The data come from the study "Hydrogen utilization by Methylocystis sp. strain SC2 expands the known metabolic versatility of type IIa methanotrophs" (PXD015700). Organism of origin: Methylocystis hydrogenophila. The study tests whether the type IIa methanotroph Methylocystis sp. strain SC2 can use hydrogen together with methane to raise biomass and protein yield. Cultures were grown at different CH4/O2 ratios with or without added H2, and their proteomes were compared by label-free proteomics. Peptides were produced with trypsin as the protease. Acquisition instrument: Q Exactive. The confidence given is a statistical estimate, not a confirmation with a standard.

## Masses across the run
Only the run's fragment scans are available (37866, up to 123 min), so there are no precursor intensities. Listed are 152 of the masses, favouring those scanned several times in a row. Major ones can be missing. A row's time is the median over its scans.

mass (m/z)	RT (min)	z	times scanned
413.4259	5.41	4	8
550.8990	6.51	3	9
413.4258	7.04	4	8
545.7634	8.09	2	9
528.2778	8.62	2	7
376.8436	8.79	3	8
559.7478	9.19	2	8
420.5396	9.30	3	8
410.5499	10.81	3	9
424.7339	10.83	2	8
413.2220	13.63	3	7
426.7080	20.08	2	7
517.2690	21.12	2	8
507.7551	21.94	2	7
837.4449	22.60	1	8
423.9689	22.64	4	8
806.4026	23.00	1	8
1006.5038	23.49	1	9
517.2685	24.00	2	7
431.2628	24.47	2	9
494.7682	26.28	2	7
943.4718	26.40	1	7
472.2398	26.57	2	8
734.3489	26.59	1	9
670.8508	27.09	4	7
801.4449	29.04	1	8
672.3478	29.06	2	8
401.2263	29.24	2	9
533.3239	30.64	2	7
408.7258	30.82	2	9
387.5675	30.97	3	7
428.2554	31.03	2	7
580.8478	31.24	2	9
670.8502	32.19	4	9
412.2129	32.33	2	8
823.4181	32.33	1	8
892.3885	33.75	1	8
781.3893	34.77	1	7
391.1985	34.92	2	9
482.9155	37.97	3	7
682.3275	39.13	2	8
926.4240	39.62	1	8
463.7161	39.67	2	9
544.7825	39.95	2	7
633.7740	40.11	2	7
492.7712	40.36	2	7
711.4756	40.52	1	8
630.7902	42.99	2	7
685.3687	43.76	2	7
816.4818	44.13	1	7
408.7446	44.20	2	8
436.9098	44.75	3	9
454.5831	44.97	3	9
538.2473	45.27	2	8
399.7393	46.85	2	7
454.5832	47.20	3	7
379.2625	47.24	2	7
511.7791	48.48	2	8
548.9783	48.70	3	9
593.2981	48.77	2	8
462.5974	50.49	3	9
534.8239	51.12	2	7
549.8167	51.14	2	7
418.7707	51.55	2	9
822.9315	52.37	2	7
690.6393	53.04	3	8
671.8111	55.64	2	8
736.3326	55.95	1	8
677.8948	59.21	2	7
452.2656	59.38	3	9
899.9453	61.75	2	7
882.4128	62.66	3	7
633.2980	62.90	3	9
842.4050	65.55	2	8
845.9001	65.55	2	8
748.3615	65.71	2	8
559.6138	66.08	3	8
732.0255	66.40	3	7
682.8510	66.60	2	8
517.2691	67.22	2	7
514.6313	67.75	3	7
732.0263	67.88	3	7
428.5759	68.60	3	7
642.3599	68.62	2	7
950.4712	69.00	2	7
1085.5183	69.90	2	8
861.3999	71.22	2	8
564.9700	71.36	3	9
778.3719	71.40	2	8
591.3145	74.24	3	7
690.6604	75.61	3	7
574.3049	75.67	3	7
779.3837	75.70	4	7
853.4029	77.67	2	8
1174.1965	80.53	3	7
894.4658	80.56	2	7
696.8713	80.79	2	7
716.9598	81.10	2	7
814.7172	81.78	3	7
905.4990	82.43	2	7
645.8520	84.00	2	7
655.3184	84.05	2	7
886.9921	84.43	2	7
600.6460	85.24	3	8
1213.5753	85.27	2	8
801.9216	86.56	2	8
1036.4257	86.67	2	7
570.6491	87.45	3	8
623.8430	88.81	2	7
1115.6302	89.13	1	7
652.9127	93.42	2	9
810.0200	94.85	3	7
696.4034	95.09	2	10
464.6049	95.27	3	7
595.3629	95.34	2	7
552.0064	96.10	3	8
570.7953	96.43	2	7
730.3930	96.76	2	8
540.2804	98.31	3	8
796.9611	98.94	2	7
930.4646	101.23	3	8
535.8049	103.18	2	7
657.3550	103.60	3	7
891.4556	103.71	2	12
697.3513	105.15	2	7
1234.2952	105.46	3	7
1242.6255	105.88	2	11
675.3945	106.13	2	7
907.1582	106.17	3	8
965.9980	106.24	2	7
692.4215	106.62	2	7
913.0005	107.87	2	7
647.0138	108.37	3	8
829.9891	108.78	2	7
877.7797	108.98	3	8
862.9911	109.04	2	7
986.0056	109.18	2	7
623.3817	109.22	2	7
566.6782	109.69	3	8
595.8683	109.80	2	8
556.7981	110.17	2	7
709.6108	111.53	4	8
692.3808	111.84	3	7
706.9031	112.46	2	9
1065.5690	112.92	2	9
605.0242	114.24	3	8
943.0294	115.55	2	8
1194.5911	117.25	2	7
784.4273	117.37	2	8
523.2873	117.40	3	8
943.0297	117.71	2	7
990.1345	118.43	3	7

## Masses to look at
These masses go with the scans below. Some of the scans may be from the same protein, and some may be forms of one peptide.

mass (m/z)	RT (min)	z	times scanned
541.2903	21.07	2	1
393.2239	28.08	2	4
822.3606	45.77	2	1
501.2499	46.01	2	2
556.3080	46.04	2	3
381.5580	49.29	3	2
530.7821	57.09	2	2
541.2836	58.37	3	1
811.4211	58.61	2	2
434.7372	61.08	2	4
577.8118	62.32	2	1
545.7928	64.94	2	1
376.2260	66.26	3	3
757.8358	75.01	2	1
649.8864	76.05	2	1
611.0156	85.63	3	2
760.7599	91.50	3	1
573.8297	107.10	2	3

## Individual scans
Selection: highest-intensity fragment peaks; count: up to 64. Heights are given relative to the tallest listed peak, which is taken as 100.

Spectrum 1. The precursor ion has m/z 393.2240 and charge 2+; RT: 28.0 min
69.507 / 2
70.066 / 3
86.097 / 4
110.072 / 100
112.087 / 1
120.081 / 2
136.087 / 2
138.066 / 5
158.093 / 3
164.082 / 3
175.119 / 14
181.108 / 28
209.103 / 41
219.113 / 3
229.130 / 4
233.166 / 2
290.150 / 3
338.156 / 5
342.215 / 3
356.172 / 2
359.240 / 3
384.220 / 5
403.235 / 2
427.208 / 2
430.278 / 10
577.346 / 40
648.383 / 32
What each peak is:
86.097  immonium L/I
110.072  immonium H
112.087  immonium R-17
120.081  immonium F
158.093  y1-17
175.119  y1
181.108  a2
209.103  b2
219.113  internal AF
229.130  y2-17
290.150  internal AFA
342.215  y3-17
356.172  b3
359.240  y3
384.220  prec-18(2+)
403.235  internal AFAL
427.208  b4
430.278  y4
577.346  y5
648.383  y6
Shortlist:
- HAFALAR (99%)

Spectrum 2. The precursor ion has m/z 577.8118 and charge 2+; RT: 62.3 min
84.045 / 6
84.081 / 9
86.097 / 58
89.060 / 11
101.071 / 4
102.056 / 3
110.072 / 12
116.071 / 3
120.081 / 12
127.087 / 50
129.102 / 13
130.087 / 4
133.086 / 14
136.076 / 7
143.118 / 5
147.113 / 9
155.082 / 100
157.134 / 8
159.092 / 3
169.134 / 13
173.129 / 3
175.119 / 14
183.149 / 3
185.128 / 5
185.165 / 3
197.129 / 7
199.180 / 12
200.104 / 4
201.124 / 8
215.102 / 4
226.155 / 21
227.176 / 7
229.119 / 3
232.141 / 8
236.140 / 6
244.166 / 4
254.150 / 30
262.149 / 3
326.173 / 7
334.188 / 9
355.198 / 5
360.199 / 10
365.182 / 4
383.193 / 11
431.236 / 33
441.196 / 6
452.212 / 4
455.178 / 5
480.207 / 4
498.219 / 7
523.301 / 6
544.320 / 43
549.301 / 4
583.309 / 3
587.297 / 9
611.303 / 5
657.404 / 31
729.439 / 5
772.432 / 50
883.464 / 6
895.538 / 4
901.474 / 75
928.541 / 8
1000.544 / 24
What each peak is:
84.045  immonium E-18
86.097  immonium L/I
101.071  immonium Q
102.056  immonium E
127.087  a2
155.082  b2
157.134  internal LA-28
169.134  internal PV-28
175.119  y1
185.128  internal LA
197.129  internal PV
199.180  internal IL-28
200.104  internal AQ
201.124  internal VE-28
226.155  a3
227.176  internal IL
229.119  internal VE
232.141  y2
236.140  b3-18
254.150  b3
326.173  internal PVE
355.198  a4
360.199  y3
365.182  b4-18
383.193  b4
431.236  y4
441.196  internal PVED
480.207  b5-18
498.219  b5
544.320  y5
549.301  y10(2+)
583.309  a6
611.303  b6
657.404  y6
772.432  y7
883.464  y8-18
901.474  y8
1000.544  y9
Shortlist:
- GPVEDILAQGR (99%)

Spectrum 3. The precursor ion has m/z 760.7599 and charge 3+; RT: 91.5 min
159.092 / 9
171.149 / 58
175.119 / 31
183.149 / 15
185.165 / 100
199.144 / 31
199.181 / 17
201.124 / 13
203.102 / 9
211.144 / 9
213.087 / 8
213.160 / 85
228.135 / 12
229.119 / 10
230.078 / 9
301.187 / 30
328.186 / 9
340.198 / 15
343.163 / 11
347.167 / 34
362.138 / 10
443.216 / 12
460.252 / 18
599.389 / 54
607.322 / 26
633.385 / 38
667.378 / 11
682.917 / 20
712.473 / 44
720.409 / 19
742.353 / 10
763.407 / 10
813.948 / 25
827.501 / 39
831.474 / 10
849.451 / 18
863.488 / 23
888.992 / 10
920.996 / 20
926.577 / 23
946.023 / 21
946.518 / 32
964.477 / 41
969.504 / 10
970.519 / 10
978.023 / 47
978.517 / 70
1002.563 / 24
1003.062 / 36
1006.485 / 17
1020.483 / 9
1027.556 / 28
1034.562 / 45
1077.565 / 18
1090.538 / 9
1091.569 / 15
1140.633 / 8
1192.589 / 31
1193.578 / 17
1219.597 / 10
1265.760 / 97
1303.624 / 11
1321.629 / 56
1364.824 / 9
What each peak is: none made
Shortlist: none found

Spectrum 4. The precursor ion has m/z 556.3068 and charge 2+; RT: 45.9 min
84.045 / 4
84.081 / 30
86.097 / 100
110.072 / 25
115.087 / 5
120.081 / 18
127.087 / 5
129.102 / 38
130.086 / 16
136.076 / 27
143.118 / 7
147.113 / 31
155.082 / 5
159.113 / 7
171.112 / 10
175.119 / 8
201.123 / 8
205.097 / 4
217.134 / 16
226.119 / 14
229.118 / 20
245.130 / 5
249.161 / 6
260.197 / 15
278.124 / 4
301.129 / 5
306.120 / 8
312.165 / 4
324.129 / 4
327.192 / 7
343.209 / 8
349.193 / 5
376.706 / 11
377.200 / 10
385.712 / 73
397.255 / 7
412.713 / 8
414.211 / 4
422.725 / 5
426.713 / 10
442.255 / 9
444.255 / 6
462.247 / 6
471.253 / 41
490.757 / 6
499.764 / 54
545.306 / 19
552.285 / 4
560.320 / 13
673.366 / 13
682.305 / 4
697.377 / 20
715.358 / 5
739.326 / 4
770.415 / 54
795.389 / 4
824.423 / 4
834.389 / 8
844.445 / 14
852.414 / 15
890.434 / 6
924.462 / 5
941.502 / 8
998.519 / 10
What each peak is:
84.081  immonium K-17
86.097  immonium L/I
110.072  immonium H
120.081  immonium F
127.087  internal GP-28
129.102  y1-18
130.086  y1-17
136.076  immonium Y
143.118  a2
147.113  y1
155.082  internal GP
171.112  b2
217.134  internal PF-28
245.130  internal PF
260.197  y2
301.129  internal HY
349.193  y5(2+)
397.255  y3
414.211  y6-17(2+)
422.725  y6(2+)
426.713  b7(2+)
471.253  y7(2+)
499.764  y8(2+)
560.320  y4
682.305  internal PFHYH
697.377  y5
715.358  b6
795.389  internal PFHYHL
824.423  a7
844.445  y6
852.414  b7
941.502  y7
998.519  y8
Shortlist:
- LGPFHYHLK (99%)

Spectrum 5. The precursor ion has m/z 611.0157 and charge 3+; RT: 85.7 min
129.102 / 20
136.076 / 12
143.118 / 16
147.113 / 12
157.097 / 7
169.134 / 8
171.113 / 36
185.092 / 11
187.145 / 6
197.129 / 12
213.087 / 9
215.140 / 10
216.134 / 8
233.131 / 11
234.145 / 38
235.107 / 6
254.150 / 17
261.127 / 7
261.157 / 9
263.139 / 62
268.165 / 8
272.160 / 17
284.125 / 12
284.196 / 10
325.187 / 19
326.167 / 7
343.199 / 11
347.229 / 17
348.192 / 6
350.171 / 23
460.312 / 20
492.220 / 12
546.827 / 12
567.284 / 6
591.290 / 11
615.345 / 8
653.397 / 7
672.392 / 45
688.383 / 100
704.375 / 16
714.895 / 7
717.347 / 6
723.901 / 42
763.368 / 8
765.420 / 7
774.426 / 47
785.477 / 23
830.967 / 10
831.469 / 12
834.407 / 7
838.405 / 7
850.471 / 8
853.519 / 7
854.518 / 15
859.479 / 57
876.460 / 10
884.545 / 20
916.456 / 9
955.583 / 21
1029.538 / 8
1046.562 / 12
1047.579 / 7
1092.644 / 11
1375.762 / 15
What each peak is:
129.102  y1-18
143.118  a2
147.113  y1
171.113  b2
185.092  internal PD-28
187.145  internal LT-28
197.129  internal LT-18
213.087  internal PD
215.140  internal LT
216.134  y2-18
234.145  y2
254.150  internal GLT-18
272.160  internal GLT
284.125  internal PAD
284.196  b3
343.199  internal GLTA
347.229  y3
460.312  y4
492.220  internal PADHA
546.827  y10(2+)
591.290  internal PADHAV
672.392  y6
688.383  y13(2+)
714.895  y14-18(2+)
723.901  y14(2+)
765.420  y15-18(2+)
774.426  y15(2+)
785.477  y7
830.967  y16(2+)
831.469  y16(2+)+i
850.471  y17-18(2+)
859.479  y17(2+)
876.460  b9
884.545  y8
955.583  y9
1046.562  b11
1092.644  y10
1375.762  y13
Shortlist:
- IGLTAPADHAVLPDLLSK (99%)

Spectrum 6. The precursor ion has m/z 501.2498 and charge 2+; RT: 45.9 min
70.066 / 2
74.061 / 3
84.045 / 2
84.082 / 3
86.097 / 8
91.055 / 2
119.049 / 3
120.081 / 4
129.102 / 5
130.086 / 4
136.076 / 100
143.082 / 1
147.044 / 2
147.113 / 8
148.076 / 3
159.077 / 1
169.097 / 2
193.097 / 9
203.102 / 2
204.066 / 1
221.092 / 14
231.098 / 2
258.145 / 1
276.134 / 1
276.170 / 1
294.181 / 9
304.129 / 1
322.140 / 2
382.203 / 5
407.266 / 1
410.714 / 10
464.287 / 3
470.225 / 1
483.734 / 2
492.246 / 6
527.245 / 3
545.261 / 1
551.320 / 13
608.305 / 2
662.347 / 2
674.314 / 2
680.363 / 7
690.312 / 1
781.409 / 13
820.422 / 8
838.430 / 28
What each peak is:
74.061  immonium T
84.045  immonium E-18
84.082  immonium K-17
86.097  immonium L/I
120.081  immonium F
129.102  y1-18
130.086  y1-17
136.076  immonium Y
147.113  y1
159.077  internal GT
193.097  a2
203.102  internal TE-28
221.092  b2
231.098  internal TE
258.145  internal SGL
276.170  y2-18
294.181  y2
304.129  b3-18
322.140  b3
382.203  y7-18(2+)
407.266  y3
410.714  y8-18(2+)
464.287  y4
492.246  prec-18(2+)
551.320  y5
662.347  y6-18
680.363  y6
690.312  b7-18
781.409  y7
820.422  y8-18
838.430  y8
Shortlist:
- YGTESGLFK (99%)

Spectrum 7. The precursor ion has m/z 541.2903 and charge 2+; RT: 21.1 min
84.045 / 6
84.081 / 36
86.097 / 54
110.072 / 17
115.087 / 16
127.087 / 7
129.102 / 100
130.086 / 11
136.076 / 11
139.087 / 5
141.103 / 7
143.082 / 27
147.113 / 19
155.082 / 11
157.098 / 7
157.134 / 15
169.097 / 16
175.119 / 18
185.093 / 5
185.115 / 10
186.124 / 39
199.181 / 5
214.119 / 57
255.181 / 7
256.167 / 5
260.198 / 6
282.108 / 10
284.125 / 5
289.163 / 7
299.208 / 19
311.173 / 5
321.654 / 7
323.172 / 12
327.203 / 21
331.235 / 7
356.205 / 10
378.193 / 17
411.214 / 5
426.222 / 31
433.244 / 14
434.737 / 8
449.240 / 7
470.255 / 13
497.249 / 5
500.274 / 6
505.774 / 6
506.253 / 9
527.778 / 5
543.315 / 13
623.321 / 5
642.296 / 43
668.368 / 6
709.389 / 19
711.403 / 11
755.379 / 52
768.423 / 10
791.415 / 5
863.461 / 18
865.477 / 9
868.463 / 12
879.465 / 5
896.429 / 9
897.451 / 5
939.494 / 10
What each peak is:
86.097  immonium L/I
110.072  immonium H
115.087  a2
143.082  b2
175.119  y1
186.124  a3
214.119  b3
256.167  internal AAI
289.163  y3
299.208  a4
321.654  y6(2+)
327.203  b4
378.193  y7(2+)
426.222  y4
434.737  y8(2+)
470.255  y9(2+)
505.774  y10(2+)
642.296  y6
755.379  y7
868.463  y8
939.494  y9
Shortlist:
- AAAIITDHGGR (99%)

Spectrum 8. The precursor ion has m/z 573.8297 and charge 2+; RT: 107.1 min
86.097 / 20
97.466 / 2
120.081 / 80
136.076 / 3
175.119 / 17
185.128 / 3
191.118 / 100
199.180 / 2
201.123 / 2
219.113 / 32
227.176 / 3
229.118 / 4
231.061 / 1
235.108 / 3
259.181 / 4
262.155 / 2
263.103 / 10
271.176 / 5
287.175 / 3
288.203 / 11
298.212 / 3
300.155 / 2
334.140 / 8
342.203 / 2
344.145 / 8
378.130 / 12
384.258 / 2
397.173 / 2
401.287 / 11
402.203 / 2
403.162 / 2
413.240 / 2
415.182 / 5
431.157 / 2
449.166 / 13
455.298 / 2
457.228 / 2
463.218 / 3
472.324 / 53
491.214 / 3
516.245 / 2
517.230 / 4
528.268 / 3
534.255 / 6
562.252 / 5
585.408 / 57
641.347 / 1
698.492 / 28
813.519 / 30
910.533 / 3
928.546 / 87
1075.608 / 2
What each peak is:
86.097  immonium L/I
120.081  immonium F
175.119  y1
185.128  internal IA
191.118  a2
199.180  internal LI-28
201.123  internal DL-28
219.113  b2
227.176  internal LI
229.118  internal DL
231.061  internal DD
235.108  internal FD-28
263.103  internal FD
271.176  y2-17
288.203  y2
298.212  internal LIA
334.140  b3
342.203  internal DLI
344.145  internal DDL
378.130  internal FDD
384.258  y3-17
401.287  y3
413.240  internal DLIA
431.157  b4-18
449.166  b4
455.298  y4-17
457.228  internal DDLI
472.324  y4
491.214  internal FDDL
534.255  a5
562.252  b5
585.408  y5
698.492  y6
813.519  y7
910.533  y8-18
928.546  y8
1075.608  y9
Shortlist:
- AFDDLIAILR (99%)

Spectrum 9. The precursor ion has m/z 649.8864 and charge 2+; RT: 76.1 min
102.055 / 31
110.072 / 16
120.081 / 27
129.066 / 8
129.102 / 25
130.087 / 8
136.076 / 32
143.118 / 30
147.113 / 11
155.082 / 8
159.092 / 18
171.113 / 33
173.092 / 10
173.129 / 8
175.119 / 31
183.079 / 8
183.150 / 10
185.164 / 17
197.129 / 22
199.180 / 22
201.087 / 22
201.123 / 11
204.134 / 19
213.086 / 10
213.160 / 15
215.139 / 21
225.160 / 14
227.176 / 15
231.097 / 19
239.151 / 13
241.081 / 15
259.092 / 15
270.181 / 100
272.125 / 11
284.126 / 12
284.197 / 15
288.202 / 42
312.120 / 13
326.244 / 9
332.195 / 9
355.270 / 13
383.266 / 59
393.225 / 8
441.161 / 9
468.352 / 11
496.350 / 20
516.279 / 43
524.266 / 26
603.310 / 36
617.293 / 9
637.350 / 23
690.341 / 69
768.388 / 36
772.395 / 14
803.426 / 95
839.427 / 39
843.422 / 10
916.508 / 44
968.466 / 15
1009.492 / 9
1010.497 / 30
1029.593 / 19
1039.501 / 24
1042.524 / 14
What each peak is:
129.066  internal GA
129.102  y1-18
130.087  y1-17
143.118  a2
147.113  y1
171.113  b2
173.129  internal LS-28
185.164  internal IV-28
199.180  internal LI-28
201.123  internal LS
204.134  y2
213.160  internal IV
227.176  internal LI
270.181  b3
272.125  internal SSP
326.244  internal IVL
332.195  y4
355.270  a4
383.266  b4
468.352  a5
496.350  b5
516.279  y6
603.310  y7
690.341  y8
803.426  y9
916.508  y10
1029.593  y11
Shortlist:
- GIVLILSSPSGAGK (99%)
Probably co-isolated: EEAEAMIMFAR/2 at m/z 649.30, with y1 175.119, b2 259.092, y3 393.225, y4 524.266, y5 637.350, y6 768.388, y7 839.427, y8 968.466, y9 1039.501

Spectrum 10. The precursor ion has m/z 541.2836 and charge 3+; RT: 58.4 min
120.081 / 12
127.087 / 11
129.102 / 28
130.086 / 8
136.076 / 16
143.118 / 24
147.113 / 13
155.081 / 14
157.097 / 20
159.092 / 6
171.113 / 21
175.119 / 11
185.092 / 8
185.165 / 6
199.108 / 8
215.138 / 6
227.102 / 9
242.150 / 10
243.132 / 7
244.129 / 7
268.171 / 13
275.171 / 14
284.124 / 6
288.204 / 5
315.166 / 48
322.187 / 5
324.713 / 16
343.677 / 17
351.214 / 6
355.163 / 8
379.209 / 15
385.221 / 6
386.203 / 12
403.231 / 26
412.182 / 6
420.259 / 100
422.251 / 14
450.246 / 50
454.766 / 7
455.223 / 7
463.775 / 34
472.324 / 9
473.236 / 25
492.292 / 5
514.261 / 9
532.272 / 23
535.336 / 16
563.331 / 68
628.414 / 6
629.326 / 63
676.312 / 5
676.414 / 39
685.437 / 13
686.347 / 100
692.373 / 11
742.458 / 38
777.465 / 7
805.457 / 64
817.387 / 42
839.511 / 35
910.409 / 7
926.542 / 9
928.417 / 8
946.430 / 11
What each peak is:
127.087  internal GP-28
129.102  y1-18
130.086  y1-17
143.118  internal GL-28
147.113  y1
155.081  internal GP
171.113  internal GL
199.108  internal PE-28
215.138  internal IE-28
227.102  internal PE
242.150  b3
243.132  internal IE
275.171  y3
284.124  internal GPE
315.166  y6(2+)
322.187  internal LHA
343.677  y7(2+)
351.214  a4
355.163  internal PEQ
379.209  b4
385.221  y4-18
386.203  y4-17
403.231  y4
412.182  internal GPEQ
422.251  a5
450.246  b5
514.261  y5-18
532.272  y5
535.336  a6
563.331  b6
629.326  y6
676.414  b7
686.347  y7
777.465  a8
805.457  b8
817.387  y8
928.417  y9-18
946.430  y9
Shortlist:
- AGLHAIIEMGPEQGAK (99%)

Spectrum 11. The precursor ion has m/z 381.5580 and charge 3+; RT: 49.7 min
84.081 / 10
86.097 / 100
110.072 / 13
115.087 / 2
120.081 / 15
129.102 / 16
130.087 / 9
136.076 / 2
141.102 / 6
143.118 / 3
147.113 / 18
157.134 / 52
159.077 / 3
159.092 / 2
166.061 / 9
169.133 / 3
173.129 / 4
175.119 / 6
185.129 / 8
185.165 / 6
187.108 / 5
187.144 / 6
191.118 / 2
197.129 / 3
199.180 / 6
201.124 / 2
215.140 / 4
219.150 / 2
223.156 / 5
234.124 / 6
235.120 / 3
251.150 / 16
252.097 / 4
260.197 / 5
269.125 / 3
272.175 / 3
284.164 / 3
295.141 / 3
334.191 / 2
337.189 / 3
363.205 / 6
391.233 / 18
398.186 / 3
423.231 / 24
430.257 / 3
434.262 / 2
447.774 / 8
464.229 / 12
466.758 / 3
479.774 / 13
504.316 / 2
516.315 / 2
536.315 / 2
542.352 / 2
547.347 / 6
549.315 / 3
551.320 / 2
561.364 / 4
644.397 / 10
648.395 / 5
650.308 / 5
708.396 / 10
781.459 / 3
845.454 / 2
What each peak is:
84.081  immonium K-17
86.097  immonium L/I
110.072  immonium H
129.102  y1-18
130.087  y1-17
147.113  y1
157.134  a2
173.129  internal LS-28
185.129  b2
187.144  internal TL-28
197.129  internal TL-18
201.124  internal LS
215.140  internal TL
223.156  internal LH-28
251.150  internal LH
260.197  y2
391.233  y7-64(2+)
398.186  internal LHM(+15.99)
423.231  y7(2+)
447.774  y8-64(2+)
479.774  y8(2+)
504.316  y9-64(2+)
536.315  y9(2+)
561.364  y5
644.397  y6-64
708.396  y6
781.459  y7-64
845.454  y7
Shortlist:
- AILHM(+15.99)LSTLK (99%)

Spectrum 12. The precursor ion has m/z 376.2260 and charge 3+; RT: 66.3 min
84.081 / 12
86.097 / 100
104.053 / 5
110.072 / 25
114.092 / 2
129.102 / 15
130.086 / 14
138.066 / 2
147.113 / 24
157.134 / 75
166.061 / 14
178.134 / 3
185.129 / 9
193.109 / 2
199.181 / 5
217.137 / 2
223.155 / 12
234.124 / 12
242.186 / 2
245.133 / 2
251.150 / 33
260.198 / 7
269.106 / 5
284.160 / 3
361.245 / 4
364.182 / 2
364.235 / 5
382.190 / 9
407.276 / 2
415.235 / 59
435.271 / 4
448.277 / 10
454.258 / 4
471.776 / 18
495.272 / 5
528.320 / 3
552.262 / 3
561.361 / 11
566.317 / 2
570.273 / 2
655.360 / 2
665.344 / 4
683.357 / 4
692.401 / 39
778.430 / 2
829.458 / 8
Compared with scan 11, the neutral mass is about 16.00 Da lighter. The peaks in common include that scan's b2, y1, y2 and y5. Shifted by that mass, divided by the ion's charge: that scan's y6 to 692.401, y7 to 829.458, y7(2+) to 415.235, y8(2+) to 471.776, y9(2+) to 528.320.
What each peak is:
84.081  immonium K-17
86.097  immonium L/I
104.053  immonium M
110.072  immonium H
129.102  y1-18
130.086  y1-17
147.113  y1
157.134  a2
185.129  b2
217.137  internal ML-28
223.155  internal LH-28
242.186  y2-18
245.133  internal ML
251.150  internal LH
260.198  y2
269.106  internal HM
361.245  y3
364.235  internal ILH
382.190  internal LHM
407.276  a4
415.235  y7(2+)
435.271  b4
448.277  y4
471.776  y8(2+)
495.272  internal ILHM
528.320  y9(2+)
561.361  y5
566.317  b5
692.401  y6
829.458  y7
Shortlist:
- AILHMLSTLK (99%)

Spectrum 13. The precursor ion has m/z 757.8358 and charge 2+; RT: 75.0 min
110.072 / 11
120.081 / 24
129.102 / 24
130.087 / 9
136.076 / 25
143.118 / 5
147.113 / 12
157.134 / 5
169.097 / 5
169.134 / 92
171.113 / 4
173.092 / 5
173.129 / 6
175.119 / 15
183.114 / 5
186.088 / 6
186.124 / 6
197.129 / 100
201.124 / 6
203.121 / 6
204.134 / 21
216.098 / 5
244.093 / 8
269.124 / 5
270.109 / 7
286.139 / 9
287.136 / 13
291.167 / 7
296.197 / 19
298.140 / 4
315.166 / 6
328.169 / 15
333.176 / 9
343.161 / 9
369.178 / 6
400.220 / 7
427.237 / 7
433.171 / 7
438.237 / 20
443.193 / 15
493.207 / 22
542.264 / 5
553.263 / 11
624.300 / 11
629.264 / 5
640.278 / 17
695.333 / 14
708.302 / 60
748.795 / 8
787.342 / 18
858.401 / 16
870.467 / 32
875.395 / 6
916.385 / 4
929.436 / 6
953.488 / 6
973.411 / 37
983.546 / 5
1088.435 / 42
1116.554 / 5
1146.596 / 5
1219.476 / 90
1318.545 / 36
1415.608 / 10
What each peak is:
120.081  immonium F
129.102  y1-18
130.087  y1-17
147.113  y1
169.134  a2
186.124  y2-18
197.129  b2
204.134  y2
296.197  b3
315.166  y3-18
328.169  internal PVM
333.176  y3
427.237  b4
443.193  internal PVMD
493.207  y4
542.264  b5
629.264  internal PVMDGE
640.278  y5
708.302  y12(2+)
787.342  y6
875.395  b8
916.385  y7
973.411  y8
1088.435  y9
1219.476  y10
1318.545  y11
1415.608  y12
Shortlist:
- VPVMDGEFFC(+57.02)EGK (99%)

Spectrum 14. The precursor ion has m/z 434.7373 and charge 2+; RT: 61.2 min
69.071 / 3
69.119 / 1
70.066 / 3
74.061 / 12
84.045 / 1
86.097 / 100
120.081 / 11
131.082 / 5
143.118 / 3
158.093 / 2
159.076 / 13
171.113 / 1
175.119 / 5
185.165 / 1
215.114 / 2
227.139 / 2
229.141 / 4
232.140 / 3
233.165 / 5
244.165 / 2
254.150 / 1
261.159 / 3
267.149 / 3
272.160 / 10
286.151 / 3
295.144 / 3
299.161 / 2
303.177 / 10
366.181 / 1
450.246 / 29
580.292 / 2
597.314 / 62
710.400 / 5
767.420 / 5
What each peak is:
74.061  a1
86.097  immonium L/I
120.081  immonium F
131.082  a2
143.118  internal GI-28
158.093  y1-17
159.076  b2
171.113  internal GI
175.119  y1
215.114  y2-17
232.140  y2
233.165  internal IF-28
244.165  a3
254.150  b3-18
261.159  internal IF
267.149  internal FF-28
272.160  b3
286.151  y3-17
295.144  internal FF
299.161  y5(2+)
303.177  y3
366.181  internal FFA
450.246  y4
580.292  y5-17
597.314  y5
710.400  y6
767.420  y7
Shortlist:
- TGIFFAGR (99%)

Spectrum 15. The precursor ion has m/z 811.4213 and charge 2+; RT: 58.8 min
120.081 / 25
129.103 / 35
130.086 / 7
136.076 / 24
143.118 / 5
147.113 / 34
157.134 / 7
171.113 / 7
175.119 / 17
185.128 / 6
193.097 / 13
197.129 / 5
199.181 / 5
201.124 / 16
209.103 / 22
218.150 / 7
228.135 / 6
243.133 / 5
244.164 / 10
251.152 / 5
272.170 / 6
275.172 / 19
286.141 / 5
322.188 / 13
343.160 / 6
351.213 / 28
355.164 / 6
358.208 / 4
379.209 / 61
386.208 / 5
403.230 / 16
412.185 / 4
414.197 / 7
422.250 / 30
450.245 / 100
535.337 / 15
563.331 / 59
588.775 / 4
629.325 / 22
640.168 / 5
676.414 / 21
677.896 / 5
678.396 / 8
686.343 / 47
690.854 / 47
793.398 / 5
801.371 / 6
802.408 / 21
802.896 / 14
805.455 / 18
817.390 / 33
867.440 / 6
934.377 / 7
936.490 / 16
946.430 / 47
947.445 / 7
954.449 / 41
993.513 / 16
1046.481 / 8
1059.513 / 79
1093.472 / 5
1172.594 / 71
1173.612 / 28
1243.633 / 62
The same neutral mass as scan 10, in a different charge state and at about the same time. Shared peaks include that scan's b8, y1, y3, y4, y6, y7, y8 and y9.
What each peak is:
129.103  y1-18
130.086  y1-17
143.118  internal GL-28
147.113  y1
157.134  internal AI-28
171.113  internal GL
185.128  internal AI
201.124  y2-17
209.103  internal HA
218.150  y2
243.133  internal IE
251.152  internal LH
275.172  y3
322.188  internal LHA
351.213  a4
355.164  internal PEQ
379.209  b4
403.230  y4
412.185  internal GPEQ
422.250  a5
450.245  b5
535.337  a6
563.331  b6
629.325  y6
676.414  b7
686.343  y7
690.854  y13(2+)
805.455  b8
817.390  y8
936.490  b9
946.430  y9
993.513  b10
1059.513  y10
1172.594  y11
1243.633  y12
Shortlist:
- AGLHAIIEMGPEQGAK (99%)

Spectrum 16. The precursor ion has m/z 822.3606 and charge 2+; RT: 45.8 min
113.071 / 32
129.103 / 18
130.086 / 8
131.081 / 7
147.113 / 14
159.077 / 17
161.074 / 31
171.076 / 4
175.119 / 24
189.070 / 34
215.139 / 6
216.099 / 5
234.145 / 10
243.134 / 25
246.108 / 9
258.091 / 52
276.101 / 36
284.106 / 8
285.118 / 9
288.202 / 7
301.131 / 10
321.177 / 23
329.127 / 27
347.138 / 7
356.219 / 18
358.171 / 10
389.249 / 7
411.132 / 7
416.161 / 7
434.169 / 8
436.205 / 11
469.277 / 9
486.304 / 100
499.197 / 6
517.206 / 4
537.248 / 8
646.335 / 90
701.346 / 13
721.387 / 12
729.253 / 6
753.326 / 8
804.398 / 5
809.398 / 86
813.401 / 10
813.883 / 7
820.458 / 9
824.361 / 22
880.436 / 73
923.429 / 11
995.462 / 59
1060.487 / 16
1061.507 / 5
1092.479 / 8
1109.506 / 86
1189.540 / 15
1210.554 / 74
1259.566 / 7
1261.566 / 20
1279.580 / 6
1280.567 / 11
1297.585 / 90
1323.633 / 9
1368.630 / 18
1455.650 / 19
What each peak is:
131.081  internal SA-28
159.077  internal SA
161.074  a2
175.119  y1
189.070  b2
215.139  internal TL
216.099  internal TN
246.108  internal SAS
258.091  b3-18
276.101  b3
288.202  y2
329.127  b4-18
347.138  b4
389.249  y3
416.161  b5-18
434.169  b5
469.277  y4-17
486.304  y4
517.206  b6-18
646.335  y5
809.398  y6
880.436  y7
995.462  y8
1092.479  y9-17
1109.506  y9
1210.554  y10
1279.580  y11-18
1280.567  y11-17
1297.585  y11
1368.630  y12
1455.650  y13
Shortlist:
- GMSASTNDAYC(+57.02)PTLR (99%)
Probably co-isolated: LELVEHVASETDSSK/2 at m/z 822.41, with y1 147.113, y2 234.145, b2 243.134, y3 321.177, b3 356.219, y4 436.205, y5 537.248, b6 721.387, y7 753.326, b7 820.458, y8 824.361, y9 923.429, y10 1060.487, y11 1189.540

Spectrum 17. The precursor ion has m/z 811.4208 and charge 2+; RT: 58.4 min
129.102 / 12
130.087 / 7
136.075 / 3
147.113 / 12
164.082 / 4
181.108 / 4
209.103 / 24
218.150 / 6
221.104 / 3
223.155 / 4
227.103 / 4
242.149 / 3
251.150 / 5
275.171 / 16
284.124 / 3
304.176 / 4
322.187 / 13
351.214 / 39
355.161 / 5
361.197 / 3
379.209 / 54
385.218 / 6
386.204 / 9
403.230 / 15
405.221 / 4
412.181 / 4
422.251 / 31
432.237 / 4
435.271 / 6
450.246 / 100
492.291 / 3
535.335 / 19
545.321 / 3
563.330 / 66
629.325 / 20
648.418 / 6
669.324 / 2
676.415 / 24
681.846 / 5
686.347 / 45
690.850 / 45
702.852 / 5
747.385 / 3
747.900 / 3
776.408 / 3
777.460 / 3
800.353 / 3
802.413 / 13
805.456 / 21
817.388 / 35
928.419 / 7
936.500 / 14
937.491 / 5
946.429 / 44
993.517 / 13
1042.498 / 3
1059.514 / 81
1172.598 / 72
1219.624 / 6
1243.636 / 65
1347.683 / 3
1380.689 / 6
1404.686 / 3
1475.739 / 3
The same precursor as scan 15 and at about the same time. Shared peaks include scan 15's y6, y7, y8, y9, y10, y11, y12 and y13(2+).
What each peak is:
129.102  y1-18
130.087  y1-17
147.113  y1
181.108  internal HA-28
209.103  internal HA
218.150  y2
223.155  internal LH-28
227.103  internal PE
242.149  b3
251.150  internal LH
275.171  y3
284.124  internal GPE
322.187  internal LHA
351.214  a4
355.161  internal PEQ
361.197  b4-18
379.209  b4
385.218  y4-18
386.204  y4-17
403.230  y4
412.181  internal GPEQ
422.251  a5
432.237  b5-18
435.271  internal LHAI
450.246  b5
535.335  a6
545.321  b6-18
563.330  b6
629.325  y6
648.418  a7
669.324  y7-17
676.415  b7
681.846  y13-18(2+)
686.347  y7
690.850  y13(2+)
702.852  b14(2+)
747.385  y14(2+)
777.460  a8
800.353  y8-17
802.413  prec-18(2+)
805.456  b8
817.388  y8
928.419  y9-18
936.500  b9
946.429  y9
993.517  b10
1059.514  y10
1172.598  y11
1219.624  b12
1243.636  y12
1347.683  b13
1380.689  y13
1404.686  b14
1475.739  b15
Shortlist:
- AGLHAIIEMGPEQGAK (99%)

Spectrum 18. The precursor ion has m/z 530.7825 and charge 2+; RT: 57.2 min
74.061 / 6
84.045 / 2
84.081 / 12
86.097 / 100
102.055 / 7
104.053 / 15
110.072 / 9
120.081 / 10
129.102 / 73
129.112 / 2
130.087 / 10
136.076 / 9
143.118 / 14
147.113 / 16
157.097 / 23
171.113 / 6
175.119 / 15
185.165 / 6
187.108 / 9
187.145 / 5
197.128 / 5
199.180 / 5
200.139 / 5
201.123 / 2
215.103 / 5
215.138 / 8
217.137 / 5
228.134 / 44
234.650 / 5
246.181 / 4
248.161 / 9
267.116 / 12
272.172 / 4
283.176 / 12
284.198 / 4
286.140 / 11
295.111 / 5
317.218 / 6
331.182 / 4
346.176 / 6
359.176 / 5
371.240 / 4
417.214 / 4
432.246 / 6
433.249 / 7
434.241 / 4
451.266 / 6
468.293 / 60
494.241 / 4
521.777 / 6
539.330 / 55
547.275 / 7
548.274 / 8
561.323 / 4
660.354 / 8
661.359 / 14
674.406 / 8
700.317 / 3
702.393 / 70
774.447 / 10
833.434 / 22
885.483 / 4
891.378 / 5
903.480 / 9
What each peak is:
86.097  immonium L/I
104.053  immonium M
129.112  immonium R
136.076  immonium Y
143.118  internal GL-28
171.113  internal GL
175.119  y1
197.128  internal PV
200.139  a3
228.134  b3
267.116  internal MY-28
295.111  internal MY
331.182  a4
359.176  b4
371.240  y3
451.266  y4-17
468.293  y4
521.777  prec-18(2+)
539.330  y5
702.393  y6
833.434  y7
Shortlist:
- GGLMYAPPVR (99%)

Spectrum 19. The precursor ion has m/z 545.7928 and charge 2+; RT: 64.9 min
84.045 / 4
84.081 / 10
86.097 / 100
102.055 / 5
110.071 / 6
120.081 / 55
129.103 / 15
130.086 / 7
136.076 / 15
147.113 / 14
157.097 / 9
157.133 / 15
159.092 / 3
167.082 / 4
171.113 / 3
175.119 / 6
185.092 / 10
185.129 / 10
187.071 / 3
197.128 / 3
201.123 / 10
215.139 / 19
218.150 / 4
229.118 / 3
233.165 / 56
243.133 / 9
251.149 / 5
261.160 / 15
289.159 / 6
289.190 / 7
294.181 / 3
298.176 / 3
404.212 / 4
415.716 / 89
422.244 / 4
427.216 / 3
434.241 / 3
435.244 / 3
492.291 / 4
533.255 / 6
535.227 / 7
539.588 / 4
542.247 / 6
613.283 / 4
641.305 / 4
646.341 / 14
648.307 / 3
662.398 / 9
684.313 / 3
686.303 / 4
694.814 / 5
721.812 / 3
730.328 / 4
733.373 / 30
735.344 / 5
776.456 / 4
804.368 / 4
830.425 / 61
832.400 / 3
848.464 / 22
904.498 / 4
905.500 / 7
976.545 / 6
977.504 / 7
What each peak is:
84.045  immonium E-18
84.081  immonium K-17
86.097  immonium L/I
102.055  immonium E
120.081  immonium F
129.103  y1-18
130.086  y1-17
147.113  y1
157.097  internal PS-28
167.082  internal PS-18
185.092  internal PS
187.071  internal DA
201.123  y2-17
215.139  internal LE-28
218.150  y2
233.165  a2
243.133  internal LE
261.160  b2
289.190  y3
298.176  internal PSL
404.212  y4
415.716  y8(2+)
427.216  internal PSLE
533.255  y5
542.247  internal PSLED
613.283  internal PSLEDA
646.341  y6
733.373  y7
830.425  y8
Shortlist:
- LFPSLEDAAK (99%)

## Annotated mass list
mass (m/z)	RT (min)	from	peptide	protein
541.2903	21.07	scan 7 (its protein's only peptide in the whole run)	AAAIITDHGGR	Phosphoenolpyruvate synthase (A0A3G8MC78) (rests on one peptide)
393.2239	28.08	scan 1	HAFALAR	Methylenetetrahydromethanopterin dehydrogenase (A0ABX6EL27)
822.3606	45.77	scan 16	GMSASTNDAYC(+57.02)PTLR	fhcD
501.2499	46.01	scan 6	YGTESGLFK	a variant or close relative of Methylenetetrahydromethanopterin dehydrogenase (A0ABX6EL27)
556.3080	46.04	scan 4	LGPFHYHLK	fhcD
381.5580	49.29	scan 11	AILHM(+15.99)LSTLK	Methylenetetrahydromethanopterin dehydrogenase (A0ABX6EL27)
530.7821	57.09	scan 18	GGLMYAPPVR	Amino acid ABC transporter substrate-binding protein (A0ABX6ECK7)
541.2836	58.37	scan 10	AGLHAIIEMGPEQGAK	fhcD
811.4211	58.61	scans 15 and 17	AGLHAIIEMGPEQGAK	fhcD
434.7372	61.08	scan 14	TGIFFAGR	Methylenetetrahydromethanopterin dehydrogenase (A0ABX6EL27)
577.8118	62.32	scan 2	GPVEDILAQGR	gmk
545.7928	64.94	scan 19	LFPSLEDAAK	Amino acid ABC transporter substrate-binding protein (A0ABX6ECK7)
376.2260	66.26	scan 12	AILHMLSTLK	Methylenetetrahydromethanopterin dehydrogenase (A0ABX6EL27)
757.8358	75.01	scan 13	VPVMDGEFFC(+57.02)EGK	fhcD
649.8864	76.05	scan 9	GIVLILSSPSGAGK	gmk
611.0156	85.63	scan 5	IGLTAPADHAVLPDLLSK	Amino acid ABC transporter substrate-binding protein (A0ABX6ECK7)
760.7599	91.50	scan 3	not assigned	-
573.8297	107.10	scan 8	AFDDLIAILR	gmk

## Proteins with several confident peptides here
- Scans 1, 6, 11, 12 and 14: 4 peptides of Methylenetetrahydromethanopterin dehydrogenase (F7D13_12575, A0ABX6EL27, Methylocystis rosea) or of its close relatives.
- Scans 2, 8 and 9: 3 peptides of Guanylate kinase (gmk, A0ABX6EJW6, Methylocystis rosea). These scans cover residues 10-23, 92-102 and 181-190 of its 213 residues.
- Scans 4, 10, 13, 15, 16 and 17: 4 peptides of Formylmethanofuran--tetrahydromethanopterin formyltransferase (fhcD, A0A3G8M6M5, Methylocystis rosea). These scans cover residues 144-156, 217-231, 264-279 and 290-298 of its 302 residues.
- Scans 5, 18 and 19: 3 peptides of Amino acid ABC transporter substrate-binding protein (F7D13_00760, A0ABX6ECK7, Methylocystis rosea). These scans cover residues 179-188, 210-227 and 334-343 of its 343 residues.